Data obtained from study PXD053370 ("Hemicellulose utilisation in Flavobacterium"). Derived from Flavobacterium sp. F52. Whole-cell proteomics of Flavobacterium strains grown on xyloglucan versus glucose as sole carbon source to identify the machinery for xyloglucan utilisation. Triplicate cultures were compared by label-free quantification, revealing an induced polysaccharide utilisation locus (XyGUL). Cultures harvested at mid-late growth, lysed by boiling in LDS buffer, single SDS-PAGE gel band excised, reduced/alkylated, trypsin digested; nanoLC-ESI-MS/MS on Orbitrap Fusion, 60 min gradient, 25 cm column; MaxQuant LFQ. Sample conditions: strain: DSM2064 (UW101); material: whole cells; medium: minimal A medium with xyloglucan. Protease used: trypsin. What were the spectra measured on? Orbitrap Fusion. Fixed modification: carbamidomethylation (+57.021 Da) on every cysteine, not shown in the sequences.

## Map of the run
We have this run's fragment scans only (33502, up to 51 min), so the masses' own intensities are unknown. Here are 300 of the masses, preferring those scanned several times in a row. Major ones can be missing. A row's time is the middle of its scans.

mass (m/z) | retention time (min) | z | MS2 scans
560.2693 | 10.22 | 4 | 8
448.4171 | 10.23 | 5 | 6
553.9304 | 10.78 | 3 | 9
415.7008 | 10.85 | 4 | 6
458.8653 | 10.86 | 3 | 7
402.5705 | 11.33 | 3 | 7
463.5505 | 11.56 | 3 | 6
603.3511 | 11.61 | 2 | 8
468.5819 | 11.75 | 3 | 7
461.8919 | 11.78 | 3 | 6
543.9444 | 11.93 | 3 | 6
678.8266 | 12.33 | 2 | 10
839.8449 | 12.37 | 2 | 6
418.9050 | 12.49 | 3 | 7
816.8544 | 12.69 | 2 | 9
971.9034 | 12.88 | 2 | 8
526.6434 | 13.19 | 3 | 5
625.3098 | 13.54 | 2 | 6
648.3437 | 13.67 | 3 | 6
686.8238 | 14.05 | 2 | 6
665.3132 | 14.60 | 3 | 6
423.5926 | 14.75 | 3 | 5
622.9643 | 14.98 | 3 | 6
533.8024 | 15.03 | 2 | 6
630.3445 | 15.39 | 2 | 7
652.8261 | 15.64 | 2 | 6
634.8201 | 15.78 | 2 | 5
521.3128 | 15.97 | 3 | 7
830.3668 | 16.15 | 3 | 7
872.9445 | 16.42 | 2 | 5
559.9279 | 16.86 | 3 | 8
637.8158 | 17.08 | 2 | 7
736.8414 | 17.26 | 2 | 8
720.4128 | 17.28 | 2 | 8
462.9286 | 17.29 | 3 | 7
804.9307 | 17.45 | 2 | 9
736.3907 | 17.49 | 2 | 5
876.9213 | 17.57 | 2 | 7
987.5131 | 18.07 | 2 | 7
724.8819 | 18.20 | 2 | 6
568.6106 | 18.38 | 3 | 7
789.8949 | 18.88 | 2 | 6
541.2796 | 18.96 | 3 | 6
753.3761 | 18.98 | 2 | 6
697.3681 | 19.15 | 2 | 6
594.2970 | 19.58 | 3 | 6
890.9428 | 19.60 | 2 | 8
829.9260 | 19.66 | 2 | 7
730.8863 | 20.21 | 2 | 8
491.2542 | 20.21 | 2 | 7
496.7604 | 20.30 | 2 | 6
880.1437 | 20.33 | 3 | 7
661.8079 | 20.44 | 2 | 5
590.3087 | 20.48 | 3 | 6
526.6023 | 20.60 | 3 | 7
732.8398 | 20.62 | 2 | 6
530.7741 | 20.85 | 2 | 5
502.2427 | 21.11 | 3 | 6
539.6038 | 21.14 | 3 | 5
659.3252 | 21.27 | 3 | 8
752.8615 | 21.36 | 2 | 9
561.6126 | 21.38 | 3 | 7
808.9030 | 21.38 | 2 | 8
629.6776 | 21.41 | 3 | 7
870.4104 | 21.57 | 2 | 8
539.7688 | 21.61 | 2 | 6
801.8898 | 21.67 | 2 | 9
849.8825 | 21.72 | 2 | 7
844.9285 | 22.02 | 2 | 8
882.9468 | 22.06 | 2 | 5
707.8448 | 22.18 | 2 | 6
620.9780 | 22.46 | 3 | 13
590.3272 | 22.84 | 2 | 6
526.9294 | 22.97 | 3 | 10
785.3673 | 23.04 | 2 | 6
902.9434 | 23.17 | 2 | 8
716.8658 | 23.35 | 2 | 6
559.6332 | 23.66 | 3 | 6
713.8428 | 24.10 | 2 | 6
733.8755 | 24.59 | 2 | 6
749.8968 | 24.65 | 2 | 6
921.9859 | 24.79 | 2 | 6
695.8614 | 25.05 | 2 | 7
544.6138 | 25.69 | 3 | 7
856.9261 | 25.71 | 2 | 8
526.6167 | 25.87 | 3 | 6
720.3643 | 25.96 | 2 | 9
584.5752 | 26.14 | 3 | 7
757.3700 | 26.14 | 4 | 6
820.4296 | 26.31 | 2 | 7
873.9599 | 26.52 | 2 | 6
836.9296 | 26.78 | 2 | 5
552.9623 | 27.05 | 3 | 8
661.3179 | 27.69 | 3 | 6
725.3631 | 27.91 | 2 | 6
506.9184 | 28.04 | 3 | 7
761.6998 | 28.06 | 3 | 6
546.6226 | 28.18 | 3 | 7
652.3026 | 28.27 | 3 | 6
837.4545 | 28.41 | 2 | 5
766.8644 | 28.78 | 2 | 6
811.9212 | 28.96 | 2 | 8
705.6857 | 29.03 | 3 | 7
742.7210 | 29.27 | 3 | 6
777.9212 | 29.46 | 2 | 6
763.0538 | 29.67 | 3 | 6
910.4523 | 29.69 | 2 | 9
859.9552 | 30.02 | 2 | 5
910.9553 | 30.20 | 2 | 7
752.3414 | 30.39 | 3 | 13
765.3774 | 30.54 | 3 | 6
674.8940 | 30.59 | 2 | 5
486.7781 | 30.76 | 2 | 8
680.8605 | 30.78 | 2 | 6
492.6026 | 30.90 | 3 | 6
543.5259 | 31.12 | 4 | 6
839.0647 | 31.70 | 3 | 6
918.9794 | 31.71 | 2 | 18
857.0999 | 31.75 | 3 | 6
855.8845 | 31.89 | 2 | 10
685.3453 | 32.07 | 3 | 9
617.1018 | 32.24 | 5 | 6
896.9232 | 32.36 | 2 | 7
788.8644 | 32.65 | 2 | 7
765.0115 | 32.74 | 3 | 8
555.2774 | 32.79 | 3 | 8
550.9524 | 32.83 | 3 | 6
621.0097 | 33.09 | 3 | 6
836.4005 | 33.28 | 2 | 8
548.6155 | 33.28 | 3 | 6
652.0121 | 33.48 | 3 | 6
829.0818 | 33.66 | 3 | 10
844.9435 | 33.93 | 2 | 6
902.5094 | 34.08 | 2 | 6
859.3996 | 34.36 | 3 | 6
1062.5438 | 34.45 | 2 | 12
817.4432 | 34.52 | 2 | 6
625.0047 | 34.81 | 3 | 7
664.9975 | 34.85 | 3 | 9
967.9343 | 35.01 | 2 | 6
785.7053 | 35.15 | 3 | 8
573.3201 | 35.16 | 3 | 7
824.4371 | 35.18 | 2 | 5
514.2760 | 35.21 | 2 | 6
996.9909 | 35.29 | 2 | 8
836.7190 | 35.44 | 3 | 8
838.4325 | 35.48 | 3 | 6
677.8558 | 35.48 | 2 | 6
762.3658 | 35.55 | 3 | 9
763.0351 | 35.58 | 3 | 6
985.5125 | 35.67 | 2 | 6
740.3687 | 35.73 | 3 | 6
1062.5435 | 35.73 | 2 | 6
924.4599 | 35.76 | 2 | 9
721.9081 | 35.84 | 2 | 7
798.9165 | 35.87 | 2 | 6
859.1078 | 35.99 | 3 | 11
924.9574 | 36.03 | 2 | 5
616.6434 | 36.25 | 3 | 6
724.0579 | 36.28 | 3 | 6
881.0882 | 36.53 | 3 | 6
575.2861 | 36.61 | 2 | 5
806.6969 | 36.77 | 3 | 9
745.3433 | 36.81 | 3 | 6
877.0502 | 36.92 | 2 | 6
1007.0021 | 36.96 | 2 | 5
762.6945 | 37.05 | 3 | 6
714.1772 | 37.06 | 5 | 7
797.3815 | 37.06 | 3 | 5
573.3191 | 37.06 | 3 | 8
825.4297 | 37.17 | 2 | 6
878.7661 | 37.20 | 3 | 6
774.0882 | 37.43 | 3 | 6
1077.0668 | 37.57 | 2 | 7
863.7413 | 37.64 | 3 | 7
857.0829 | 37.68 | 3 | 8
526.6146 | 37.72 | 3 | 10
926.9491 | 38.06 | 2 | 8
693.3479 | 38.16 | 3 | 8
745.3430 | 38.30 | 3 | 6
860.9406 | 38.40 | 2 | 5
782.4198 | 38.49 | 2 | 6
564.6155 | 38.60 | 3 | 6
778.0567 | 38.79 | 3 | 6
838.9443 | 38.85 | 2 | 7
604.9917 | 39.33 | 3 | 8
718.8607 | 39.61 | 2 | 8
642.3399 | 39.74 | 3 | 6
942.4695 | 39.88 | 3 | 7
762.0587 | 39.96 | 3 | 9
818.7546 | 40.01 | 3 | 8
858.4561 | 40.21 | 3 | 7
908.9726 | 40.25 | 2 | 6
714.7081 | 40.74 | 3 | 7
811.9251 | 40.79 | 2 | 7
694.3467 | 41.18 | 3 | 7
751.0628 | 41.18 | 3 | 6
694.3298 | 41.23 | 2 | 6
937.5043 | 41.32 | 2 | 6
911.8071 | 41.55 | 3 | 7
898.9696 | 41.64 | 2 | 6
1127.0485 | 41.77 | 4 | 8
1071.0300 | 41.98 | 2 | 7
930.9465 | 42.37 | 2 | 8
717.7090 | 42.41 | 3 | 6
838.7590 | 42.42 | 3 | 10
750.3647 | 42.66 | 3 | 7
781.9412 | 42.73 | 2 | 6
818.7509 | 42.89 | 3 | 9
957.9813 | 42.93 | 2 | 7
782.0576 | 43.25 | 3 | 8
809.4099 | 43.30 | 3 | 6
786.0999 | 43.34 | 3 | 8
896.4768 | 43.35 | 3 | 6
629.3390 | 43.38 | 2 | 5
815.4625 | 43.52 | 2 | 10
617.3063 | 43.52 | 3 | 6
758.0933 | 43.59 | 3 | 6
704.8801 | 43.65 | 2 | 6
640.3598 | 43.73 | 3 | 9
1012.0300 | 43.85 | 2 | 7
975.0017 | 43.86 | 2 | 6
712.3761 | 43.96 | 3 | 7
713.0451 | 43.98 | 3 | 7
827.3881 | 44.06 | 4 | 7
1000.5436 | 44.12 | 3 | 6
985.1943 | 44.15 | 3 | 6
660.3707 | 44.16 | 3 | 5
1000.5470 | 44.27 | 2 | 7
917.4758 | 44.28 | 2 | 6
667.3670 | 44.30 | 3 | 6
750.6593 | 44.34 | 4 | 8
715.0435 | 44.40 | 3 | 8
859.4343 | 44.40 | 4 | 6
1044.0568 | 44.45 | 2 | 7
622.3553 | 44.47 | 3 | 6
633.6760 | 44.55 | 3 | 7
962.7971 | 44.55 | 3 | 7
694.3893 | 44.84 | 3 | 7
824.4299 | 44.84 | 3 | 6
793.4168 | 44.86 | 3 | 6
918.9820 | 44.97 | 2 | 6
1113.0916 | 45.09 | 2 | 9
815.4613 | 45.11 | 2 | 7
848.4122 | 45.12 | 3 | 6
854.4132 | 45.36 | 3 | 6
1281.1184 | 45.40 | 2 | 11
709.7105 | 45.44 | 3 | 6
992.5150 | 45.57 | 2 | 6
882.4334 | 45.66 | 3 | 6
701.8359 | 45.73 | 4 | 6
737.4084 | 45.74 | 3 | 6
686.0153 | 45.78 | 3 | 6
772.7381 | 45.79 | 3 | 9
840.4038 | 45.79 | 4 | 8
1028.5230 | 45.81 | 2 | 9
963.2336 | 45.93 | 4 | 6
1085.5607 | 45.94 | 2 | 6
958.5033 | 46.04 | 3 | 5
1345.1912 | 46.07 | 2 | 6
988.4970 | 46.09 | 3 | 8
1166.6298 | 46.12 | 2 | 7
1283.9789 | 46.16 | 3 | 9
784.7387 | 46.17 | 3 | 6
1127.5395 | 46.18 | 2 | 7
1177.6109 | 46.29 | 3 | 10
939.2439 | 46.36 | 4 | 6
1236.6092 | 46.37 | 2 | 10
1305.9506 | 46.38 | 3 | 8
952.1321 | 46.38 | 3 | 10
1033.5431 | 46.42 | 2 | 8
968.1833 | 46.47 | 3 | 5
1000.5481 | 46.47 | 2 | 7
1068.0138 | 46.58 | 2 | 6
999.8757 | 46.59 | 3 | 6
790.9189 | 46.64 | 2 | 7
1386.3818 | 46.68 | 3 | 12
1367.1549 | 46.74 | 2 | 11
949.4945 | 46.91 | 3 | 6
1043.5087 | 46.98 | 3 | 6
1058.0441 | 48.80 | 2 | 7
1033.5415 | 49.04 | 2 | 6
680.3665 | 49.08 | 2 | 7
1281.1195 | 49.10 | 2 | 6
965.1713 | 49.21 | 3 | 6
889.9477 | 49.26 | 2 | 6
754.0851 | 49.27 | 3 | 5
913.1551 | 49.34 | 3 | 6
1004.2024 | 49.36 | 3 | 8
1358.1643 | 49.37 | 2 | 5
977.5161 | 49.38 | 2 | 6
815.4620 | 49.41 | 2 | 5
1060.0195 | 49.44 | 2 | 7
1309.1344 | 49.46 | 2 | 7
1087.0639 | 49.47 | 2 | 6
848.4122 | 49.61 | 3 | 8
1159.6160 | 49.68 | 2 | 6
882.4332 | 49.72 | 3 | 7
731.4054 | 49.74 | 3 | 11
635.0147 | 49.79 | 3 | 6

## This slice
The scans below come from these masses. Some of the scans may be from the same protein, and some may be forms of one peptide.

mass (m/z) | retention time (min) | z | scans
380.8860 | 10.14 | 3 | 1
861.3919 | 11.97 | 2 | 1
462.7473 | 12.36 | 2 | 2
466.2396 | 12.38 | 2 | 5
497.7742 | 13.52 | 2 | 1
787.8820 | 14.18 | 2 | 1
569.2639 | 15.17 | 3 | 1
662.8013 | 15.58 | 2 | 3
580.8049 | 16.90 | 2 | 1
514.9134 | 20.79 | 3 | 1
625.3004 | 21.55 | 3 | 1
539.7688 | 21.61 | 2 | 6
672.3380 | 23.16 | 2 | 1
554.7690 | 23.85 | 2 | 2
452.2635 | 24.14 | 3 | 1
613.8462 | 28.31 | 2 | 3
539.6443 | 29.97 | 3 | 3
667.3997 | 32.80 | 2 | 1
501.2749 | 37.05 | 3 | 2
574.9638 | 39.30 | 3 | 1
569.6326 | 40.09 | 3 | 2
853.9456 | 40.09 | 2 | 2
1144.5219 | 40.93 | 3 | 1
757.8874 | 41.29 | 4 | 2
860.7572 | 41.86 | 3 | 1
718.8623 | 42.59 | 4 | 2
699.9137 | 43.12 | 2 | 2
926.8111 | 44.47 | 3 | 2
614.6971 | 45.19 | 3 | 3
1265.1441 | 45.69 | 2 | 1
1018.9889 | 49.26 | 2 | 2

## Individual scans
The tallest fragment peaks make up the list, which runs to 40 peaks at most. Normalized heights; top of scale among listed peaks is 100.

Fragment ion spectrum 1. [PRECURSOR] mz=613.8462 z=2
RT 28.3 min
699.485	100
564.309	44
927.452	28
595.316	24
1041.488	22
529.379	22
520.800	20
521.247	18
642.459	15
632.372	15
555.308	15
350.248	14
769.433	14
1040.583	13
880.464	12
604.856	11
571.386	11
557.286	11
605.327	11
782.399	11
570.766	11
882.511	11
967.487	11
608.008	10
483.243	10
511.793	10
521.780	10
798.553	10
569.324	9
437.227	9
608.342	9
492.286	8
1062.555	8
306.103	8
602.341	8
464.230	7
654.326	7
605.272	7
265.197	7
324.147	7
Ions assigned: 632.372 y5; 769.433 y6 +H; 882.511 y7 +L; 492.286 y8++ +T; 1040.583 y9 +G; 520.800 y9++; 564.309 y10++ +S; 595.316 b6; 880.464 b8 +WV; 967.487 b9 +S; 511.793 y9-H2O++; 555.308 y10-H2O++; 1062.555 b10-H2O; 605.327 precursor-NH3++; 437.227 internal-LHW
ID: VSGTLHWVSIK, 0.99
Source protein: Glutamine--tRNA ligase (SAMN02927916_0900, A0ABY0LCD1, Flavobacterium anhuiense)

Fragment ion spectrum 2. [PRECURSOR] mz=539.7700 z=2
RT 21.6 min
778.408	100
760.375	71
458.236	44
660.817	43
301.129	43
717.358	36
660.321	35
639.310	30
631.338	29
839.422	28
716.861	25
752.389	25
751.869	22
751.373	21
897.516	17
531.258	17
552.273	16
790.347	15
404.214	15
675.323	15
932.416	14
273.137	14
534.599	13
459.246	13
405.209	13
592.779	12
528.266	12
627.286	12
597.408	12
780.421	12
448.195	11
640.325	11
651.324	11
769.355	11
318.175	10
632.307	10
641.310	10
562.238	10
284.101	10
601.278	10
Ions assigned: 404.214 y4; 631.338 y6 +NI; 778.408 y7 +F; 458.236 y8++ +H; 301.129 b2 +YH; 448.195 b3 +F; 562.238 b4 +N; 675.323 b5 +I; 790.347 b6 +D; 932.416 b8 +AA; 273.137 a2; 531.258 precursor-NH3++
ID: YHFNIDAAK, 0.99
Source protein: SusD family protein (BB050_03802, A0AAC9D554, Flavobacterium anhuiense)

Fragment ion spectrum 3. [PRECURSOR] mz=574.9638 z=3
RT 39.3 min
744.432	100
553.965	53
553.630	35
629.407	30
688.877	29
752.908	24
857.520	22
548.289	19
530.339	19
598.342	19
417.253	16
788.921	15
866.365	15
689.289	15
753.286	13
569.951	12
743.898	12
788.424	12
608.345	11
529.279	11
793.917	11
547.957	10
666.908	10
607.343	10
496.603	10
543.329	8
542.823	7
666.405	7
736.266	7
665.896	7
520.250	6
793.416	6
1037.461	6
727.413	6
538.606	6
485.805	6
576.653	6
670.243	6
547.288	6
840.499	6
Ions assigned: 417.253 y3 +NKR; 530.339 y4 +L; 629.407 y5 +V; 744.432 y6 +D; 857.520 y7 +L; 485.805 y8++ +L; 542.823 y9++ +N; 607.343 y10++ +E; 688.877 y11++ +Y; 752.908 y12++ +Q; 788.424 y13++ +A; 753.286 b6; 866.365 b7 +L; 727.413 y6-NH3; 840.499 y7-NH3; 598.342 y10-H2O++; 743.898 y12-H2O++; 689.289 b6-CH4SO; 736.266 b6-NH3; 553.630 precursor-CH4SO+++; 543.329 y9++ isotope; 553.965 precursor-CH4SO+++ isotope; 788.921 y13++ isotope
ID: M(ox)AQYENLLDVLNKR, 0.99

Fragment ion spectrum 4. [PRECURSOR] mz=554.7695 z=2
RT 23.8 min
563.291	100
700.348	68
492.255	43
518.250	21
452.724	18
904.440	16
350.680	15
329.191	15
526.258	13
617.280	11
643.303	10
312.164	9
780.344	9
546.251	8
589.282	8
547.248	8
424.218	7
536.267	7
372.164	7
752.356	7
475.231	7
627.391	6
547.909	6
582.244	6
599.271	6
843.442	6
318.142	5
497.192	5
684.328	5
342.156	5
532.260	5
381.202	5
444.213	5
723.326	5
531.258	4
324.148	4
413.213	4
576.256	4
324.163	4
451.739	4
Ions assigned: 329.191 y3 +PGR; 492.255 y4 +Y; 563.291 y5 +A; 700.348 y6 +H; 350.680 y6++; 424.218 y7++ +F; 904.440 y8 +G; 452.724 y8++; 526.258 y9++ +F; 546.251 b5; 617.280 b6 +A; 780.344 b7 +Y; 312.164 y3-NH3; 475.231 y4-NH3; 444.213 y8-NH3++; 599.271 b6-H2O; 518.250 a5; 318.142 internal-YPG; 342.156 internal-GFH; 372.164 internal-HAY
ID: GFGFHAYPGR, 0.99
Source protein: Metallophosphoesterase (BB050_00993, A0AAC9GHC0, Flavobacterium anhuiense)

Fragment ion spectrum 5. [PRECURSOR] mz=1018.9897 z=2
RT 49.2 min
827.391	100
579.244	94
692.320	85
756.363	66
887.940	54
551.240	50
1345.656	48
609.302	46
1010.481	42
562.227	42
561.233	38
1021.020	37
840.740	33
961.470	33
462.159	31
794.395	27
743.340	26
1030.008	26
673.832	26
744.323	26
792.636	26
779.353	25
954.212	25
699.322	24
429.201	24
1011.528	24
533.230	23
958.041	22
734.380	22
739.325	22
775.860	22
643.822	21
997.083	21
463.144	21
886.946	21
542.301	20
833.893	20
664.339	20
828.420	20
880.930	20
Ions assigned: 609.302 y5; 756.363 y6 +F; 827.391 y7 +A; 1345.656 y12; 579.244 b5; 692.320 b6 +L; 779.353 b7 +S; 462.159 b4-H2O; 463.144 b4-NH3; 561.233 b5-H2O; 551.240 a5; 1010.481 precursor-NH3++
ID: NYDSVLSGFNIAFGTEFR, 0.90

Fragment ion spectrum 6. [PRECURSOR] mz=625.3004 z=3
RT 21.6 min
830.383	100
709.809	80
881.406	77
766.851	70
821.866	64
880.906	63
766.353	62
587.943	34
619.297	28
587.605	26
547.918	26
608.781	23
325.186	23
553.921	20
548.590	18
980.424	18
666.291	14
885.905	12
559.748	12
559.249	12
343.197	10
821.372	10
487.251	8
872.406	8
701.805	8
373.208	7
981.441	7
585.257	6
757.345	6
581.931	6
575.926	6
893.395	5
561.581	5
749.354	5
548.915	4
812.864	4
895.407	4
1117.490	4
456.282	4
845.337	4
Ions assigned: 373.208 y3 +PEK; 487.251 y4 +N; 749.354 y6 +FD; 893.395 y8 +GS; 980.424 y9 +S; 1117.490 y10 +H; 559.249 y10++; 608.781 y11++ +V; 666.291 y12++ +D; 709.809 y13++ +S; 766.353 y14++ +I; 830.383 y15++ +Q; 553.921 y15+++; 880.906 y16++ +T; 587.605 y16+++; 343.197 b3 +ITQ; 456.282 b4 +I; 585.257 y5-NH3; 757.345 y14-H2O++; 821.372 y15-H2O++; 821.866 y15-NH3++; 325.186 b3-H2O; 619.297 precursor-H2O+++; 559.748 y10++ isotope; 587.943 y16+++ isotope; 766.851 y14++ isotope; 881.406 y16++ isotope
ID: ITQISDVHSGSFDNPEK, 0.99
Source protein: Metallophosphoesterase (BB050_00993, A0AAC9GHC0, Flavobacterium anhuiense)

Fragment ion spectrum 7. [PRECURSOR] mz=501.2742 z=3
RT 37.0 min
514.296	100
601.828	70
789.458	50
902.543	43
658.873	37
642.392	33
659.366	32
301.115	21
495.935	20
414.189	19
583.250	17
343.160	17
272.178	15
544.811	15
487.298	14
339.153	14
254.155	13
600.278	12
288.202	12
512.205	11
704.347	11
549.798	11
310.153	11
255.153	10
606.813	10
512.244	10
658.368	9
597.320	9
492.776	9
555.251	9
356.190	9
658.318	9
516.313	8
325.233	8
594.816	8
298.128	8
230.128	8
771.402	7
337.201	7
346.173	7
Ions assigned: 288.202 y2 +IR; 514.296 y4 +PE; 642.392 y5 +K; 789.458 y6 +F; 902.543 y7 +L; 487.298 y8++ +A; 544.811 y9++ +D; 601.828 y10++ +N; 658.368 y11++ +I; 600.278 b5; 583.250 b5-NH3; 272.178 a2; 301.115 internal-NDA; 343.160 internal-IND
ID: WINDALFKPEIR, 0.99

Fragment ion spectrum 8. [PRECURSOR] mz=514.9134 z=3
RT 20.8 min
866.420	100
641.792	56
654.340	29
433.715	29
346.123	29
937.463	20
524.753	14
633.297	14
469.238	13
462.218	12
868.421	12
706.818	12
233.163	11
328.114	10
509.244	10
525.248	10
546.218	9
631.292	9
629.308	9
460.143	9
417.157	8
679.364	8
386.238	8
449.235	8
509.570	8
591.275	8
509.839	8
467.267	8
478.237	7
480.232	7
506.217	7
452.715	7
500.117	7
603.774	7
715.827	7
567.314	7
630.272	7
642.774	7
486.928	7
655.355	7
Ions assigned: 567.314 y4; 654.340 y5 +S; 866.420 y7 +PD; 433.715 y7++; 937.463 y8 +A; 469.238 y8++; 591.275 y10++ +DE; 641.792 y11++ +T; 386.238 y3-H2O; 524.753 y9-H2O++; 525.248 y9-NH3++; 706.818 y12-NH3++; 233.163 a2; 509.244 precursor-NH3+++; 328.114 internal-TDE-H2O; 346.123 internal-TDE
ID: LFTDEAPDSYKEK, 0.99
Source protein: Glutamine--tRNA ligase (SAMN02927916_0900, A0ABY0LCD1, Flavobacterium anhuiense)

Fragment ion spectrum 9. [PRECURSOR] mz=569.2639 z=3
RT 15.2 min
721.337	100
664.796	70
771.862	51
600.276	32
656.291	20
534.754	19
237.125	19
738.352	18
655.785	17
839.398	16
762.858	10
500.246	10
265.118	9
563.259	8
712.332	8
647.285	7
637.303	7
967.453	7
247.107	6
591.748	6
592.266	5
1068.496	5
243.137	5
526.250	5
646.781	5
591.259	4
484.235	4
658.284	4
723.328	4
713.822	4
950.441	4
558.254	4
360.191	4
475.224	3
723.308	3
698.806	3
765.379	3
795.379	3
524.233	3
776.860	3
Ions assigned: 500.246 y4; 637.303 y5 +H; 738.352 y6 +T; 839.398 y7 +T; 967.453 y8 +Q; 484.235 y8++; 1068.496 y9 +T; 534.754 y9++; 600.276 y10++ +M; 664.796 y11++ +E; 721.337 y12++ +I; 771.862 y13++ +T; 265.118 b2 +YT; 647.285 b11++; 475.224 y8-H2O++; 655.785 y11-H2O++; 656.291 y11-NH3++; 712.332 y12-H2O++; 762.858 y13-H2O++; 247.107 b2-H2O; 360.191 b3-H2O; 237.125 a2; 563.259 precursor-H2O+++
ID: YTIEMTQTTHSHEK, 0.99

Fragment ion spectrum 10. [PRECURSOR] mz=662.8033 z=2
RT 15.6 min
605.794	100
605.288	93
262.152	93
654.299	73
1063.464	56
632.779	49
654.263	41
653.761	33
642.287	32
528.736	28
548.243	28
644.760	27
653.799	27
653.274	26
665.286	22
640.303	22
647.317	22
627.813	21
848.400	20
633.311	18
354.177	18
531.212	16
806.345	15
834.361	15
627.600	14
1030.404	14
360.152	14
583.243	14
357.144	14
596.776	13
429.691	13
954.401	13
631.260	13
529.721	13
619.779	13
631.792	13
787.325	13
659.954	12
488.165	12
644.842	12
Ions assigned: 262.152 y2 +SR; 548.243 y5 +GND; 954.401 y8 +MFQ; 605.288 y10++ +RV; 1063.464 b9; 360.152 y3-NH3; 531.212 y5-NH3; 806.345 y7-NH3; 596.776 y10-NH3++; 354.177 b3-NH3; 653.799 precursor-H2O++; 654.299 precursor-NH3++; 605.794 y10++ isotope
ID: DRVMFQGNDSR, 0.90
Source protein: Glucosamine-6-phosphate deaminase (nagB, A0ABY0LSH6, Flavobacterium anhuiense)

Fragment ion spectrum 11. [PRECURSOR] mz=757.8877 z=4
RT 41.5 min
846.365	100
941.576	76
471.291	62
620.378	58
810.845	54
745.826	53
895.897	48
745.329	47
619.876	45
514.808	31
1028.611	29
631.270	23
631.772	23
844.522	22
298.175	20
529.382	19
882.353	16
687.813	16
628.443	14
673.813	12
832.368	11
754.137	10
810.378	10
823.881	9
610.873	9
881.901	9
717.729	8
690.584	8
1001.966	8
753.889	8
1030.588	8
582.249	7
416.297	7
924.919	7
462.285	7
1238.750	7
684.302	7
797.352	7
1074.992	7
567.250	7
Ions assigned: 416.297 y3 +LKR; 529.382 y4 +L; 628.443 y5 +V; 844.522 y7 +SE; 941.576 y8 +P; 471.291 y8++; 1028.611 y9 +S; 514.808 y9++; 1238.750 y11 +PL; 619.876 y11++; 882.353 b7; 631.270 b10++ +IHE; 687.813 b11++ +I; 745.329 b12++ +D; 810.845 b13++ +M; 846.365 b14++ +A; 895.897 b15++ +V; 462.285 y8-H2O++; 610.873 y11-H2O++; 298.175 internal-PLS; 620.378 y11++ isotope; 631.772 b10++ isotope; 745.826 b12++ isotope
ID: GAWHEWDIHEIDMAVPLSPSEVLLKR, 0.99
Source protein: Glucosamine-6-phosphate deaminase (nagB, A0ABY0LSH6, Flavobacterium anhuiense)

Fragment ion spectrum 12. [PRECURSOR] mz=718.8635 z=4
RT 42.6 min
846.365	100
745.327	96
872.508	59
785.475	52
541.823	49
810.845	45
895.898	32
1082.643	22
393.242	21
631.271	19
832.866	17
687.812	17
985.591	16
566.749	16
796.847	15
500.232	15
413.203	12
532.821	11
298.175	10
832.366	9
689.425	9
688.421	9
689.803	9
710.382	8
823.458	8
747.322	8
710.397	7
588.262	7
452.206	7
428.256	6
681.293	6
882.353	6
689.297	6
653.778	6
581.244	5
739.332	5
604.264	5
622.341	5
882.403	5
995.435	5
Compared with scan 11, the neutral mass is about 156.10 Da lighter. Recurring here: scan 11's b7, b10++, b11++, b12++, b13++, b14++ and b15++. Moved by the same mass, divided by the ion's charge: that scan's y7 to 688.421 (y6 here), y8 to 785.475 (y7 here), y8++ to 393.242 (y7++ here), y9 to 872.508 (y8 here), y11 to 1082.643 (y10 here).
Ions assigned: 688.421 y6; 785.475 y7 +P; 393.242 y7++; 872.508 y8 +S; 985.591 y9 +L; 1082.643 y10 +P; 541.823 y10++; 452.206 b4; 581.244 b5 +E; 882.353 b7 +WD; 995.435 b8 +I; 566.749 b9++ +H; 631.271 b10++ +E; 687.812 b11++ +I; 745.327 b12++ +D; 810.845 b13++ +M; 846.365 b14++ +A; 895.898 b15++ +V; 532.821 y10-H2O++; 298.175 internal-PLS; 413.203 internal-PSEV
ID: GAWHEWDIHEIDMAVPLSPSEVLLK, 0.99
Source protein: Glucosamine-6-phosphate deaminase (nagB, A0ABY0LSH6, Flavobacterium anhuiense)

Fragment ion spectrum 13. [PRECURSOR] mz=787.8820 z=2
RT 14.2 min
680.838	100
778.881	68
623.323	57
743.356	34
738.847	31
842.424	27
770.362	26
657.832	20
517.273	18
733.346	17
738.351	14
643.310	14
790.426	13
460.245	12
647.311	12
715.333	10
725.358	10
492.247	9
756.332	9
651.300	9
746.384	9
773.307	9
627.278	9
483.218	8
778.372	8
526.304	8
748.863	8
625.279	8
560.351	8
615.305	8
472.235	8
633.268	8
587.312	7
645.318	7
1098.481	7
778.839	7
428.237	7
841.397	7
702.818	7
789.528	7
Ions assigned: 517.273 y4; 733.346 y6 +SE; 623.323 y11++; 680.838 y12++ +N(deam); 738.351 y13++ +D; 743.356 b7; 842.424 b8 +V; 715.333 y6-H2O; 778.881 precursor-H2O++
ID: VDN(deam)GLDKVSENQQK, 0.85

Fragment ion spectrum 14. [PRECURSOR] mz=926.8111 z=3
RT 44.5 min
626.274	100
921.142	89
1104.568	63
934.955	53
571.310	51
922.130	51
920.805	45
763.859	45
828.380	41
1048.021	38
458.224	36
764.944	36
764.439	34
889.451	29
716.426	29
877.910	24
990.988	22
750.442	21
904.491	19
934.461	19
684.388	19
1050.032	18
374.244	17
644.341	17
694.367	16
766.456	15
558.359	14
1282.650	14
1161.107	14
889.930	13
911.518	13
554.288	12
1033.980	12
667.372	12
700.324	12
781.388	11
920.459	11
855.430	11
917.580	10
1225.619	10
Ions assigned: 626.274 y11++; 763.859 y13++ +KF; 828.380 y14++ +E; 877.910 y15++ +V; 934.461 y16++ +L; 990.988 y17++ +L; 1048.021 y18++ +N; 1104.568 y19++ +L; 1161.107 y20++ +I; 1225.619 y21++ +E; 1282.650 y22++ +N; 855.430 y22+++; 458.224 b4; 571.310 b5 +I; 684.388 b6 +L; 911.518 b8 +NL; 764.439 b13++; 554.288 b5-NH3; 667.372 b6-NH3; 920.805 precursor-H2O+++; 921.142 precursor-NH3+++; 764.944 b13++ isotope
ID: LTNEILNLLVEKFPDGYDDSDVIR, 0.90
Source protein: DNA primase (BB050_03720, A0A1G5FPZ4, Flavobacterium anhuiense)

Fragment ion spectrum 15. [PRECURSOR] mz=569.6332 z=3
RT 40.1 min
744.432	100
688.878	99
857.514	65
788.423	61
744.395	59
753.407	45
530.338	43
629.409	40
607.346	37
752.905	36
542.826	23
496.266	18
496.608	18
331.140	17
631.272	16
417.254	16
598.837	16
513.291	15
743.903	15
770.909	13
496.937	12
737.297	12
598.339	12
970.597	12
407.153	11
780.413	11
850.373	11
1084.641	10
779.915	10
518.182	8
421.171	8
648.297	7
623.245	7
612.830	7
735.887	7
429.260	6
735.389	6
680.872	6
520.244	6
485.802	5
Against scan 3, this peptide measures about 15.99 Da lighter. The peaks in common include that scan's y6, y7, y8++, y9++, y10++, y11++, y12++ and y13++. Moved by the same mass: that scan's b7 to 850.373.
Ions assigned: 417.254 y3 +NKR; 530.338 y4 +L; 629.409 y5 +V; 744.432 y6 +D; 857.514 y7 +L; 429.260 y7++; 970.597 y8 +L; 485.802 y8++; 1084.641 y9 +N; 542.826 y9++; 607.346 y10++ +E; 688.878 y11++ +Y; 752.905 y12++ +Q; 788.423 y13++ +A; 331.140 b3 +MAQ; 623.245 b5 +YE; 850.373 b7 +NL; 598.339 y10-H2O++; 598.837 y10-NH3++; 743.903 y12-H2O++; 744.395 y12-NH3++; 779.915 y13-NH3++; 407.153 internal-YEN; 421.171 internal-QYE; 753.407 y12++ isotope; 780.413 y13-NH3++ isotope
ID: MAQYENLLDVLNKR, 0.99

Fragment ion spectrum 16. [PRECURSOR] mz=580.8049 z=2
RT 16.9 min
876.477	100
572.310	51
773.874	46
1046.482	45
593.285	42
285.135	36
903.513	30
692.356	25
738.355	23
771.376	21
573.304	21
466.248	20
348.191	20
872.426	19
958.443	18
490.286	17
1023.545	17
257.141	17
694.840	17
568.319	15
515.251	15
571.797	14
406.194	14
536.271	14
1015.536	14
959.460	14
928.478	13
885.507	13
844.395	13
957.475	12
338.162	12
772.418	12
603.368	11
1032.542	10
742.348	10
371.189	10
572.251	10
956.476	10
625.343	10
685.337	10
Ions assigned: 348.191 y4; 536.271 y6 +ST; 593.285 y7 +G; 692.356 y8 +V; 876.477 y10 +AI; 1023.545 y11 +F; 285.135 b2 +HF; 568.319 b5 +AIV; 625.343 b6 +G; 957.475 b10; 338.162 b3-H2O; 257.141 a2; 571.797 precursor-H2O++
ID: HFAIVGSTGSGK, 0.99

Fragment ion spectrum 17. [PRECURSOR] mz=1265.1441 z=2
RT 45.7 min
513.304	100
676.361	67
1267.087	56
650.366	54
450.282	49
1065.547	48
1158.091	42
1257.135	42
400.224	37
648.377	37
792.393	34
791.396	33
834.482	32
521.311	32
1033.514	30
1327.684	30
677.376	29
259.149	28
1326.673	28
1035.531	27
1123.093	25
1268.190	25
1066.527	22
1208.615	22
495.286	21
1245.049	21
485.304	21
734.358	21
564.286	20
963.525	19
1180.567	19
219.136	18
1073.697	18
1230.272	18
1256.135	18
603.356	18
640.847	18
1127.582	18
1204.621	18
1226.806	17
Ions assigned: 450.282 y3 +FKR; 521.311 y4 +A; 650.366 y5 +E; 834.482 y7 +AI; 963.525 y8 +E; 1326.673 y11 +AEY; 1065.547 y18++; 400.224 b4; 513.304 b5 +L; 676.361 b6 +Y; 791.396 b7 +D; 1033.514 b9 +EL; 495.286 b5-H2O; 648.377 a6; 1256.135 precursor-H2O++; 792.393 b7 isotope; 1327.684 y11 isotope
ID: NTAILYDELGLAEYEAIEAFKR, 0.99
Source protein: Glucosamine-6-phosphate deaminase (nagB, A0ABY0LSH6, Flavobacterium anhuiense)

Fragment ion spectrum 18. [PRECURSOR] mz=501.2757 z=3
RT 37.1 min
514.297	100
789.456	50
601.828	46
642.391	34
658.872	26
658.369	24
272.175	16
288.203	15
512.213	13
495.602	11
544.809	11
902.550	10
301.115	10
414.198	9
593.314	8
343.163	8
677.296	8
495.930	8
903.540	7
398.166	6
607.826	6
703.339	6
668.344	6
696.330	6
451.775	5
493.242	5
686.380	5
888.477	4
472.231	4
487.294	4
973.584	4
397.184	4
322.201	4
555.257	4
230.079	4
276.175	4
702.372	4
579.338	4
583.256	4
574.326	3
Same precursor as scan 7 and at about the same time. The peaks in common include that scan's y4, y5, y6, y7, y8++, y9++, y10++ and y11++.
Ions assigned: 288.203 y2 +IR; 514.297 y4 +PE; 642.391 y5 +K; 789.456 y6 +F; 902.550 y7 +L; 451.775 y7++; 973.584 y8 +A; 487.294 y8++; 544.809 y9++ +D; 601.828 y10++ +N; 658.369 y11++ +I; 593.314 y10-NH3++; 397.184 b3-NH3; 512.213 b4-NH3; 583.256 b5-NH3; 696.330 b6-NH3; 272.175 a2; 495.602 precursor-NH3+++; 230.079 internal-ND; 301.115 internal-NDA; 343.163 internal-IND; 414.198 internal-INDA; 658.872 y11++ isotope
ID: WINDALFKPEIR, 0.99

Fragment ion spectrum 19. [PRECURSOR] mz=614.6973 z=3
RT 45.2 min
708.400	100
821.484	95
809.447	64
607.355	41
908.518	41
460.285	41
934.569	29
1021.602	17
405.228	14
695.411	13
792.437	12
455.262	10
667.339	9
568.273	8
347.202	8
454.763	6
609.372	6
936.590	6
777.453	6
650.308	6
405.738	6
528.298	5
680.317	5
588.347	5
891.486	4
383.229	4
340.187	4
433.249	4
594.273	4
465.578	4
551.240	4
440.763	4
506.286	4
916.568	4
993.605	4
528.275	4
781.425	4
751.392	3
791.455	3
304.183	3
Ions assigned: 347.202 y3 +TAR; 460.285 y4 +L; 607.355 y5 +F; 304.183 y5++; 708.400 y6 +T; 821.484 y7 +I; 934.569 y8 +I; 695.411 b6; 809.447 b7 +N; 405.228 b7++; 908.518 b8 +V; 454.763 b8++; 1021.602 b9 +I; 891.486 b8-NH3; 993.605 a9; 340.187 internal-IPE; 568.273 internal-PELNN; 667.339 internal-PELNNV
ID: KIPELNNVIITFLTAR, 0.99
Source protein: Phosphate regulon transcriptional regulatory protein PhoB (phoP_1, A0A1G5K5G7, Flavobacterium anhuiense)

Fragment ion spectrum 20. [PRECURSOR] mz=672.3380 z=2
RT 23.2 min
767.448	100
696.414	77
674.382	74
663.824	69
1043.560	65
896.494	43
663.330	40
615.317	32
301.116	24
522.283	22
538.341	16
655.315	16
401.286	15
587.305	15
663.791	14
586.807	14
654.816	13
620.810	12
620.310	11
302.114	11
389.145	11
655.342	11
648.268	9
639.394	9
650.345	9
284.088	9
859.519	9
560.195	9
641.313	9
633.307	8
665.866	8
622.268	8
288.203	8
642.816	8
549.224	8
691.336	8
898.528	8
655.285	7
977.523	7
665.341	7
Ions assigned: 288.203 y2 +LR; 401.286 y3 +I; 538.341 y4 +H; 639.394 y5 +T; 696.414 y6 +G; 767.448 y7 +A; 896.494 y8 +E; 1043.560 y9 +F; 522.283 y9++; 586.807 y10++ +E; 615.317 y11++ +G; 301.116 b3 +NGE; 648.268 b6 +FEA; 284.088 b3-NH3; 560.195 b5-NH3; 663.330 precursor-H2O++; 663.824 precursor-NH3++; 587.305 y10++ isotope
ID: NGEFEAGTHILR, 0.99
Source protein: Glutamine--tRNA ligase (SAMN02927916_0900, A0ABY0LCD1, Flavobacterium anhuiense)

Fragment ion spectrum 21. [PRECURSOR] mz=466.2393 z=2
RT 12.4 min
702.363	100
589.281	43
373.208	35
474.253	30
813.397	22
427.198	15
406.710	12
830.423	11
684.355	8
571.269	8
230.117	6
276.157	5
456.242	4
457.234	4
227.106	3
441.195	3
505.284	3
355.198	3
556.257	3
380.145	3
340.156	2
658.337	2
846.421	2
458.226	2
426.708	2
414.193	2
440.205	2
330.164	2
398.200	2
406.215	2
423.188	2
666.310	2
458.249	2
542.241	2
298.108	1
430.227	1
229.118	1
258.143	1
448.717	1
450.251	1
Ions assigned: 276.157 y2 +EK; 373.208 y3 +P; 474.253 y4 +T; 589.281 y5 +D; 702.363 y6 +I; 830.423 y7 +Q; 230.117 b2 +TQ; 458.226 b4 +ID; 258.143 y2-H2O; 355.198 y3-H2O; 456.242 y4-H2O; 229.118 y4-NH3++; 571.269 y5-H2O; 684.355 y6-H2O; 813.397 y7-NH3; 406.710 y7-H2O++; 440.205 b4-H2O; 441.195 b4-NH3; 542.241 b5-NH3; 430.227 a4; 457.234 precursor-H2O++; 330.164 internal-IDT
ID: TQIDTPEK, 0.99
Source protein: SusD family protein (BB050_03802, A0AAC9D554, Flavobacterium anhuiense)

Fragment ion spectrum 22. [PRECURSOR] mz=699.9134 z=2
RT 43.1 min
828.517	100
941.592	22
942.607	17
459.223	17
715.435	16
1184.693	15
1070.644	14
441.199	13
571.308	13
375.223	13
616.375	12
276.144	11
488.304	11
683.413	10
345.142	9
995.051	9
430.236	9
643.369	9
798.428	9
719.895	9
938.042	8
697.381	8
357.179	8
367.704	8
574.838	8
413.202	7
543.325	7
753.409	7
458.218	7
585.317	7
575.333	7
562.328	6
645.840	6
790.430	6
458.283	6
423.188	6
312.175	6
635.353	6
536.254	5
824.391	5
Ions assigned: 375.223 y3 +VEK; 488.304 y4 +L; 715.435 y6 +NL; 828.517 y7 +L; 941.592 y8 +I; 1070.644 y9 +E; 1184.693 y10 +N; 643.369 y11++ +T; 458.218 b4; 571.308 b5 +I; 798.428 b7 +LN; 441.199 b4-NH3; 345.142 internal-TNE; 357.179 internal-NEI
ID: LTNEILNLLVEK, 0.99
Source protein: DNA primase (BB050_03720, A0A1G5FPZ4, Flavobacterium anhuiense)

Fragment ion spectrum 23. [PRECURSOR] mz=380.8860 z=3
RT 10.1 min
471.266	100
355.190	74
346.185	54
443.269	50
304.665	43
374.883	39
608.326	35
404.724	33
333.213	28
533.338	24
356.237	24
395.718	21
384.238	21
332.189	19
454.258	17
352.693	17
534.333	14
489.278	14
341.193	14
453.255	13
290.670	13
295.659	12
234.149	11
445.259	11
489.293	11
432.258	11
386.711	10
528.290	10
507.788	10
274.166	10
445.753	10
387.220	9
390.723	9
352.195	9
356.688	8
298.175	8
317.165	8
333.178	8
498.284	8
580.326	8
Ions assigned: 333.213 y3 +VSK; 384.238 b3 +RNL; 471.266 b4 +S; 608.326 b5 +H; 304.665 b5++; 355.190 b6++ +T; 404.724 b7++ +V; 454.258 b8++ +V; 453.255 b4-H2O; 295.659 b5-H2O++; 346.185 b6-H2O++; 395.718 b7-H2O++; 445.259 b8-H2O++; 356.237 a3; 443.269 a4; 374.883 precursor-H2O+++; 387.220 internal-TVVS
ID: RNLSHTVVSK, 0.99
Source protein: Glutamine--tRNA ligase (SAMN02927916_0900, A0ABY0LCD1, Flavobacterium anhuiense)

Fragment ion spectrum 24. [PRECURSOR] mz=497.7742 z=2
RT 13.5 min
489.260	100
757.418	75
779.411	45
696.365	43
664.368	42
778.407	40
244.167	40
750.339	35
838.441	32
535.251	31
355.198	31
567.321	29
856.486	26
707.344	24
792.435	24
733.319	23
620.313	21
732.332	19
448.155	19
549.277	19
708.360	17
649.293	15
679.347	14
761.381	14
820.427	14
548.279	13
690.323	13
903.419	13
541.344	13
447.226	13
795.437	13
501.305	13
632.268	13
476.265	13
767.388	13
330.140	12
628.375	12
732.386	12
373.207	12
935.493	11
Ions assigned: 838.441 y8; 549.277 b5; 620.313 b6 +A; 707.344 b7 +S; 820.427 b8 +L; 690.323 b7-NH3; 679.347 a7; 792.435 a8; 489.260 precursor-NH3++
ID: RGYTAASLR, 0.99
Source protein: Glutamine--tRNA ligase (SAMN02927916_0900, A0ABY0LCD1, Flavobacterium anhuiense)

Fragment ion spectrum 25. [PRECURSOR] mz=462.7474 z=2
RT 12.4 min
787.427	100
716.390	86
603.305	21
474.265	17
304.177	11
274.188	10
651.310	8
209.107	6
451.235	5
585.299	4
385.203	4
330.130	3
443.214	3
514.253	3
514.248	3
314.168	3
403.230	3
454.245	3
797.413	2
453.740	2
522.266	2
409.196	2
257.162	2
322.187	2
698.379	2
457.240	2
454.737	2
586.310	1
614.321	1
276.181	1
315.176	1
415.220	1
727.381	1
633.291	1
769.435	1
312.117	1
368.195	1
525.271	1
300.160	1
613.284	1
Ions assigned: 274.188 y2 +VR; 403.230 y3 +E; 474.265 y4 +A; 603.305 y5 +E; 716.390 y6 +L; 787.427 y7 +A; 209.107 b2 +HA; 322.187 b3 +L; 451.235 b4 +E; 522.266 b5 +A; 651.310 b6 +E; 257.162 y2-NH3; 457.240 y4-NH3; 585.299 y5-H2O; 698.379 y6-H2O; 769.435 y7-H2O; 304.177 b3-H2O; 633.291 b6-H2O; 453.740 precursor-H2O++; 312.117 internal-EAE-H2O; 330.130 internal-EAE; 443.214 internal-LEAE; 454.245 precursor-H2O++ isotope
ID: HALEAEVR, 0.85; else HAIEAEVR, 0.15
Source protein: Glutamine--tRNA ligase (SAMN02927916_0900, A0ABY0LCD1, Flavobacterium anhuiense)

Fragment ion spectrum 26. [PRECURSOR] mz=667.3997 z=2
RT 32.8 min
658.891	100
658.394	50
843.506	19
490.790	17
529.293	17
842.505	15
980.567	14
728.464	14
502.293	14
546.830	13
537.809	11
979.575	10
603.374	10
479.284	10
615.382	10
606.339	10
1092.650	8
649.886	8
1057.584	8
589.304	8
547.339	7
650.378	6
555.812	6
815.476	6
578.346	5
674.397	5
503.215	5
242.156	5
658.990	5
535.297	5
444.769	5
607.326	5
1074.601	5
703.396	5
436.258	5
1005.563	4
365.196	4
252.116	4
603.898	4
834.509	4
Ions assigned: 502.293 y5; 615.382 y6 +I; 728.464 y7 +L; 842.505 y8 +N; 979.575 y9 +H; 1092.650 y10 +L; 546.830 y10++; 603.374 y11++ +L; 606.339 b5; 1074.601 b10; 537.809 b10++; 589.304 b5-NH3; 815.476 b7-NH3; 436.258 b8-H2O++; 1057.584 b10-NH3; 529.293 b10-NH3++; 658.394 precursor-H2O++; 658.891 precursor-NH3++; 365.196 internal-LHN
ID: QLLHNLIGNALK, 0.99

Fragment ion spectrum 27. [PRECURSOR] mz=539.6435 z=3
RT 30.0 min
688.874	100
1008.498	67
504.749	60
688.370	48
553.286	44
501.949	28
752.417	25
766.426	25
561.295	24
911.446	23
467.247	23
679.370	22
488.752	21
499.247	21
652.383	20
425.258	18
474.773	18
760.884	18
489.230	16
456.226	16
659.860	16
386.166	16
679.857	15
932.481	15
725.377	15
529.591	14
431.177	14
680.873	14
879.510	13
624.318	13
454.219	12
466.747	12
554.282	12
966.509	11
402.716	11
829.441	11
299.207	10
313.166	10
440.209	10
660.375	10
Ions assigned: 425.258 y3 +HLR; 652.383 y5 +LN; 766.426 y6 +N; 879.510 y7 +L; 659.860 y11++; 688.370 y12++ +G; 752.417 y13++ +K; 501.949 y13+++; 299.207 b3 +IKG; 679.370 y12-H2O++; 679.857 y12-NH3++; 440.209 internal-PLND
ID: IKGPLNDLNLNHLR, 0.99
Likely co-fragmented peptide: NAEAIIPDAFDSTKK, charge 3, m/z 540.61; its peaks: 386.166 b4; 499.247 b5; 725.377 y6; 911.446 y8; 1008.498 y9

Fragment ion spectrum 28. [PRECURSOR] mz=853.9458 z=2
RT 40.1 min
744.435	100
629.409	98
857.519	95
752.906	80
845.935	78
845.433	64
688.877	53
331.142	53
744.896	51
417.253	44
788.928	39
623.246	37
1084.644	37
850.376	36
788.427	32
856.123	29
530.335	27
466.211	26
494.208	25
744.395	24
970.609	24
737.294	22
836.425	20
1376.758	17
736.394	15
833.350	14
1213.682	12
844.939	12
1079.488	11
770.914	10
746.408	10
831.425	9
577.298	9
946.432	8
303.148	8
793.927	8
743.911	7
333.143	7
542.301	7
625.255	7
The same neutral mass as scan 15, in a different charge state and at about the same time. The peaks in common include scan 15's y5, y6, y7, y8, y9, y11++, y12++ and y13++.
Ions assigned: 417.253 y3 +NKR; 530.335 y4 +L; 629.409 y5 +V; 744.435 y6 +D; 857.519 y7 +L; 970.609 y8 +L; 1084.644 y9 +N; 1213.682 y10 +E; 1376.758 y11 +Y; 688.877 y11++; 752.906 y12++ +Q; 788.427 y13++ +A; 331.142 b3 +MAQ; 494.208 b4 +Y; 623.246 b5 +E; 737.294 b6 +N; 850.376 b7 +L; 743.911 y12-H2O++; 744.395 y12-NH3++; 833.350 b7-NH3; 946.432 b8-NH3; 303.148 a3; 466.211 a4; 844.939 precursor-H2O++; 845.433 precursor-NH3++; 788.928 y13++ isotope; 845.935 precursor-NH3++ isotope
ID: MAQYENLLDVLNKR, 0.99

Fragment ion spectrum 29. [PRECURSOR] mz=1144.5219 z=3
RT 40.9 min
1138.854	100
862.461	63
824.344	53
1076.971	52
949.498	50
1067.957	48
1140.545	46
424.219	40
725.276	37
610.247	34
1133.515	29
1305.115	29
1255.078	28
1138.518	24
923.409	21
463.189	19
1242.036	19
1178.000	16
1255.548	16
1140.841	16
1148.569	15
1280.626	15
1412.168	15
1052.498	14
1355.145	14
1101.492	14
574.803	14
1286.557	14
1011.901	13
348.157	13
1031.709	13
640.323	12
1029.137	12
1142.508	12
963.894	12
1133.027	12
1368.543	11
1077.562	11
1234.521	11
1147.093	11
Ions assigned: 424.219 y3 +YNK; 862.461 y7; 949.498 y8 +S; 1077.562 y9 +Q; 574.803 y10++ +A; 640.323 y11++ +M; 1255.078 y22++; 348.157 b3 +EFA; 463.189 b4 +D; 610.247 b5 +F; 725.276 b6 +D; 824.344 b7 +V; 923.409 b8 +V; 1368.543 b12; 1076.971 b19++; 1142.508 b20++ +M; 1178.000 b21++ +A; 1242.036 b22++ +Q; 1011.901 b18-NH3++; 1067.957 b19-H2O++; 1138.518 precursor-H2O+++; 1138.854 precursor-NH3+++
ID: EFADFDVVDDTNAKDENNIMAQSPIDIYNK, 0.90

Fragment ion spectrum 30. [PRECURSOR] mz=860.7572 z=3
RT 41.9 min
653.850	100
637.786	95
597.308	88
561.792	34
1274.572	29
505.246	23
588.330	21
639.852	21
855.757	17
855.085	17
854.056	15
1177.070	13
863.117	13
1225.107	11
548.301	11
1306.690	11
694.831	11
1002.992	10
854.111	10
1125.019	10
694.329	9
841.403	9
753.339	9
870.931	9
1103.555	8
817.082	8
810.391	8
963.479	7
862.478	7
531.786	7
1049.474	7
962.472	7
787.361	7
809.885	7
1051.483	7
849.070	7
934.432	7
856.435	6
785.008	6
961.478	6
Ions assigned: 787.361 y6; 934.432 y7 +F; 1274.572 y10 +PEN; 637.786 y10++; 694.329 y11++ +L; 1002.992 y18++; 1225.107 y22++; 817.082 y22+++; 841.403 b8; 505.246 b10++ +PA; 561.792 b11++ +I; 597.308 b12++ +A; 1306.690 b13 +L; 653.850 b13++; 855.085 precursor-NH3+++; 694.831 y11++ isotope
ID: MPFSIGAHPAIALPENFENYSFK, 0.90

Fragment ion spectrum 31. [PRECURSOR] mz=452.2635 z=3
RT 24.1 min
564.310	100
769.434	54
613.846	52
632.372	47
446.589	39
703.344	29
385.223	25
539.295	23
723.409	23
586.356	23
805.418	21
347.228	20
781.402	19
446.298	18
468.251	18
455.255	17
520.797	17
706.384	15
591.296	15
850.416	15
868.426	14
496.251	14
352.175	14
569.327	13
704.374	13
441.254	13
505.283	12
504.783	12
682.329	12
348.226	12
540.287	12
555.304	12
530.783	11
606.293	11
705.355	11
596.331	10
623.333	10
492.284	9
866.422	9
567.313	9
Relative to scan 1, this peptide measures about 128.09 Da heavier. Recurring here: that scan's y5, y6, y8++, y9++ and y10++. Moved by the same mass: scan 1's b6 to 723.409 (b7 here).
Ions assigned: 347.228 y3 +SIK; 446.298 y4 +V; 632.372 y5 +W; 769.434 y6 +H; 385.223 y6++; 492.284 y8++ +TL; 520.797 y9++ +G; 564.310 y10++ +S; 613.846 y11++ +V; 586.356 b6; 723.409 b7 +H; 455.255 b8++ +W; 504.783 b9++ +V; 555.304 y10-H2O++; 569.327 b6-NH3; 706.384 b7-NH3; 539.295 b10-H2O++; 596.331 b11-NH3++; 446.589 precursor-NH3+++; 505.283 b9++ isotope
ID: KVSGTLHWVSIK, 0.99
Source protein: Glutamine--tRNA ligase (SAMN02927916_0900, A0ABY0LCD1, Flavobacterium anhuiense)

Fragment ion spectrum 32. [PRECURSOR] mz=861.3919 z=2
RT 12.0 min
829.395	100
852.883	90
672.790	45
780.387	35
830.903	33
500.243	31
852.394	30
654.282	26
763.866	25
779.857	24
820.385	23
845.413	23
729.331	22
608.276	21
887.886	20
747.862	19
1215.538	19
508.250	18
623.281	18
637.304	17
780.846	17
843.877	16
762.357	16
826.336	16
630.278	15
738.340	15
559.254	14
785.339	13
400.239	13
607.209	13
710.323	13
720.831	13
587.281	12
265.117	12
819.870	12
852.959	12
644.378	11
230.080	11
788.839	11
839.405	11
Relative to scan 9, this peptide measures about 16.00 Da heavier. The peaks in common include scan 9's b2, y4, y5, y6 and y7. Shifted by that mass, divided by the ion's charge: scan 9's y10++ to 608.276, y11++ to 672.790, y12++ to 729.331, y13++ to 779.857.
Ions assigned: 500.243 y4; 637.304 y5 +H; 738.340 y6 +T; 839.405 y7 +T; 1215.538 y10 +M(ox)TQ; 608.276 y10++; 672.790 y11++ +E; 729.331 y12++ +I; 779.857 y13++ +T; 265.117 b2 +YT; 654.282 b5 +IEM(ox); 720.831 y12-NH3++; 747.862 y13-CH4SO++; 829.395 precursor-CH4SO++; 852.394 precursor-H2O++; 852.883 precursor-NH3++
ID: YTIEM(ox)TQTTHSHEK, 0.99

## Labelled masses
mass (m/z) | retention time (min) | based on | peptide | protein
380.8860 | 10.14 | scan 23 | RNLSHTVVSK | Glutamine--tRNA ligase (A0ABY0LCD1)
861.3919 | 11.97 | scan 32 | YTIEM(ox)TQTTHSHEK | -
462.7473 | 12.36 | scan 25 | HALEAEVR | Glutamine--tRNA ligase (A0ABY0LCD1)
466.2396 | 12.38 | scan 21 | TQIDTPEK | SusD family protein (A0AAC9D554)
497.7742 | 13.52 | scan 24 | RGYTAASLR | Glutamine--tRNA ligase (A0ABY0LCD1)
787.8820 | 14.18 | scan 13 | VDN(deam)GLDKVSENQQK | -
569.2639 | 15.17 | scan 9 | YTIEMTQTTHSHEK | -
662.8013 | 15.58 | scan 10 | DRVMFQGNDSR | nagB
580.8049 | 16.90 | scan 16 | HFAIVGSTGSGK | -
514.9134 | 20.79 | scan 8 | LFTDEAPDSYKEK | Glutamine--tRNA ligase (A0ABY0LCD1)
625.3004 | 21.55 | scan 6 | ITQISDVHSGSFDNPEK | Metallophosphoesterase (A0AAC9GHC0)
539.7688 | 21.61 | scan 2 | YHFNIDAAK | SusD family protein (A0AAC9D554)
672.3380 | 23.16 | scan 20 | NGEFEAGTHILR | Glutamine--tRNA ligase (A0ABY0LCD1)
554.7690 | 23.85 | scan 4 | GFGFHAYPGR | Metallophosphoesterase (A0AAC9GHC0)
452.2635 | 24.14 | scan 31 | KVSGTLHWVSIK | Glutamine--tRNA ligase (A0ABY0LCD1)
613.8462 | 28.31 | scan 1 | VSGTLHWVSIK | Glutamine--tRNA ligase (A0ABY0LCD1)
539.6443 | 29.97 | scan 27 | IKGPLNDLNLNHLR | -
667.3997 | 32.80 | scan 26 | QLLHNLIGNALK | -
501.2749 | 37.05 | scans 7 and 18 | WINDALFKPEIR | -
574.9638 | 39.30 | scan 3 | M(ox)AQYENLLDVLNKR | -
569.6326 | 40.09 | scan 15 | MAQYENLLDVLNKR | -
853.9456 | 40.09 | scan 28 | MAQYENLLDVLNKR | -
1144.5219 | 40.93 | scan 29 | EFADFDVVDDTNAKDENNIMAQSPIDIYNK | -
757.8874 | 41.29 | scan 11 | GAWHEWDIHEIDMAVPLSPSEVLLKR | nagB
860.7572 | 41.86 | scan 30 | MPFSIGAHPAIALPENFENYSFK | -
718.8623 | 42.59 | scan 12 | GAWHEWDIHEIDMAVPLSPSEVLLK | nagB
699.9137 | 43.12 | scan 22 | LTNEILNLLVEK | DNA primase (A0A1G5FPZ4)
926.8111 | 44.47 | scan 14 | LTNEILNLLVEKFPDGYDDSDVIR | DNA primase (A0A1G5FPZ4)
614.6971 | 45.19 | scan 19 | KIPELNNVIITFLTAR | Phosphate regulon transcriptional regulatory protein PhoB (A0A1G5K5G7)
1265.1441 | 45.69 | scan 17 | NTAILYDELGLAEYEAIEAFKR | nagB
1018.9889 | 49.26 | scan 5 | NYDSVLSGFNIAFGTEFR | -

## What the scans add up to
- Scans 1, 8, 20, 23, 24, 25 and 31: 7 peptides of Glutamine--tRNA ligase (SAMN02927916_0900, A0ABY0LCD1, Flavobacterium anhuiense). These scans cover residues 162-173, 263-272, 301-309, 456-475 and 480-492 of its 705 residues.
- Scans 2 and 21: 2 peptides of SusD family protein (BB050_03802, A0AAC9D554, Flavobacterium anhuiense). These scans cover residues 31-38 and 206-214 of its 495 residues.
- Scans 4 and 6: 2 peptides of Metallophosphoesterase (BB050_00993, A0AAC9GHC0, Flavobacterium anhuiense). These scans cover residues 165-181 and 383-392 of its 411 residues.
- Scans 10, 11, 12 and 17: 4 peptides of Glucosamine-6-phosphate deaminase (nagB, A0ABY0LSH6, Flavobacterium anhuiense). These scans cover residues 563-588, 599-609 and 621-642 of its 645 residues.
- Scans 14 and 22: 2 peptides of DNA primase (BB050_03720, A0A1G5FPZ4, Flavobacterium anhuiense). These scans cover residues 11-34 of its 137 residues.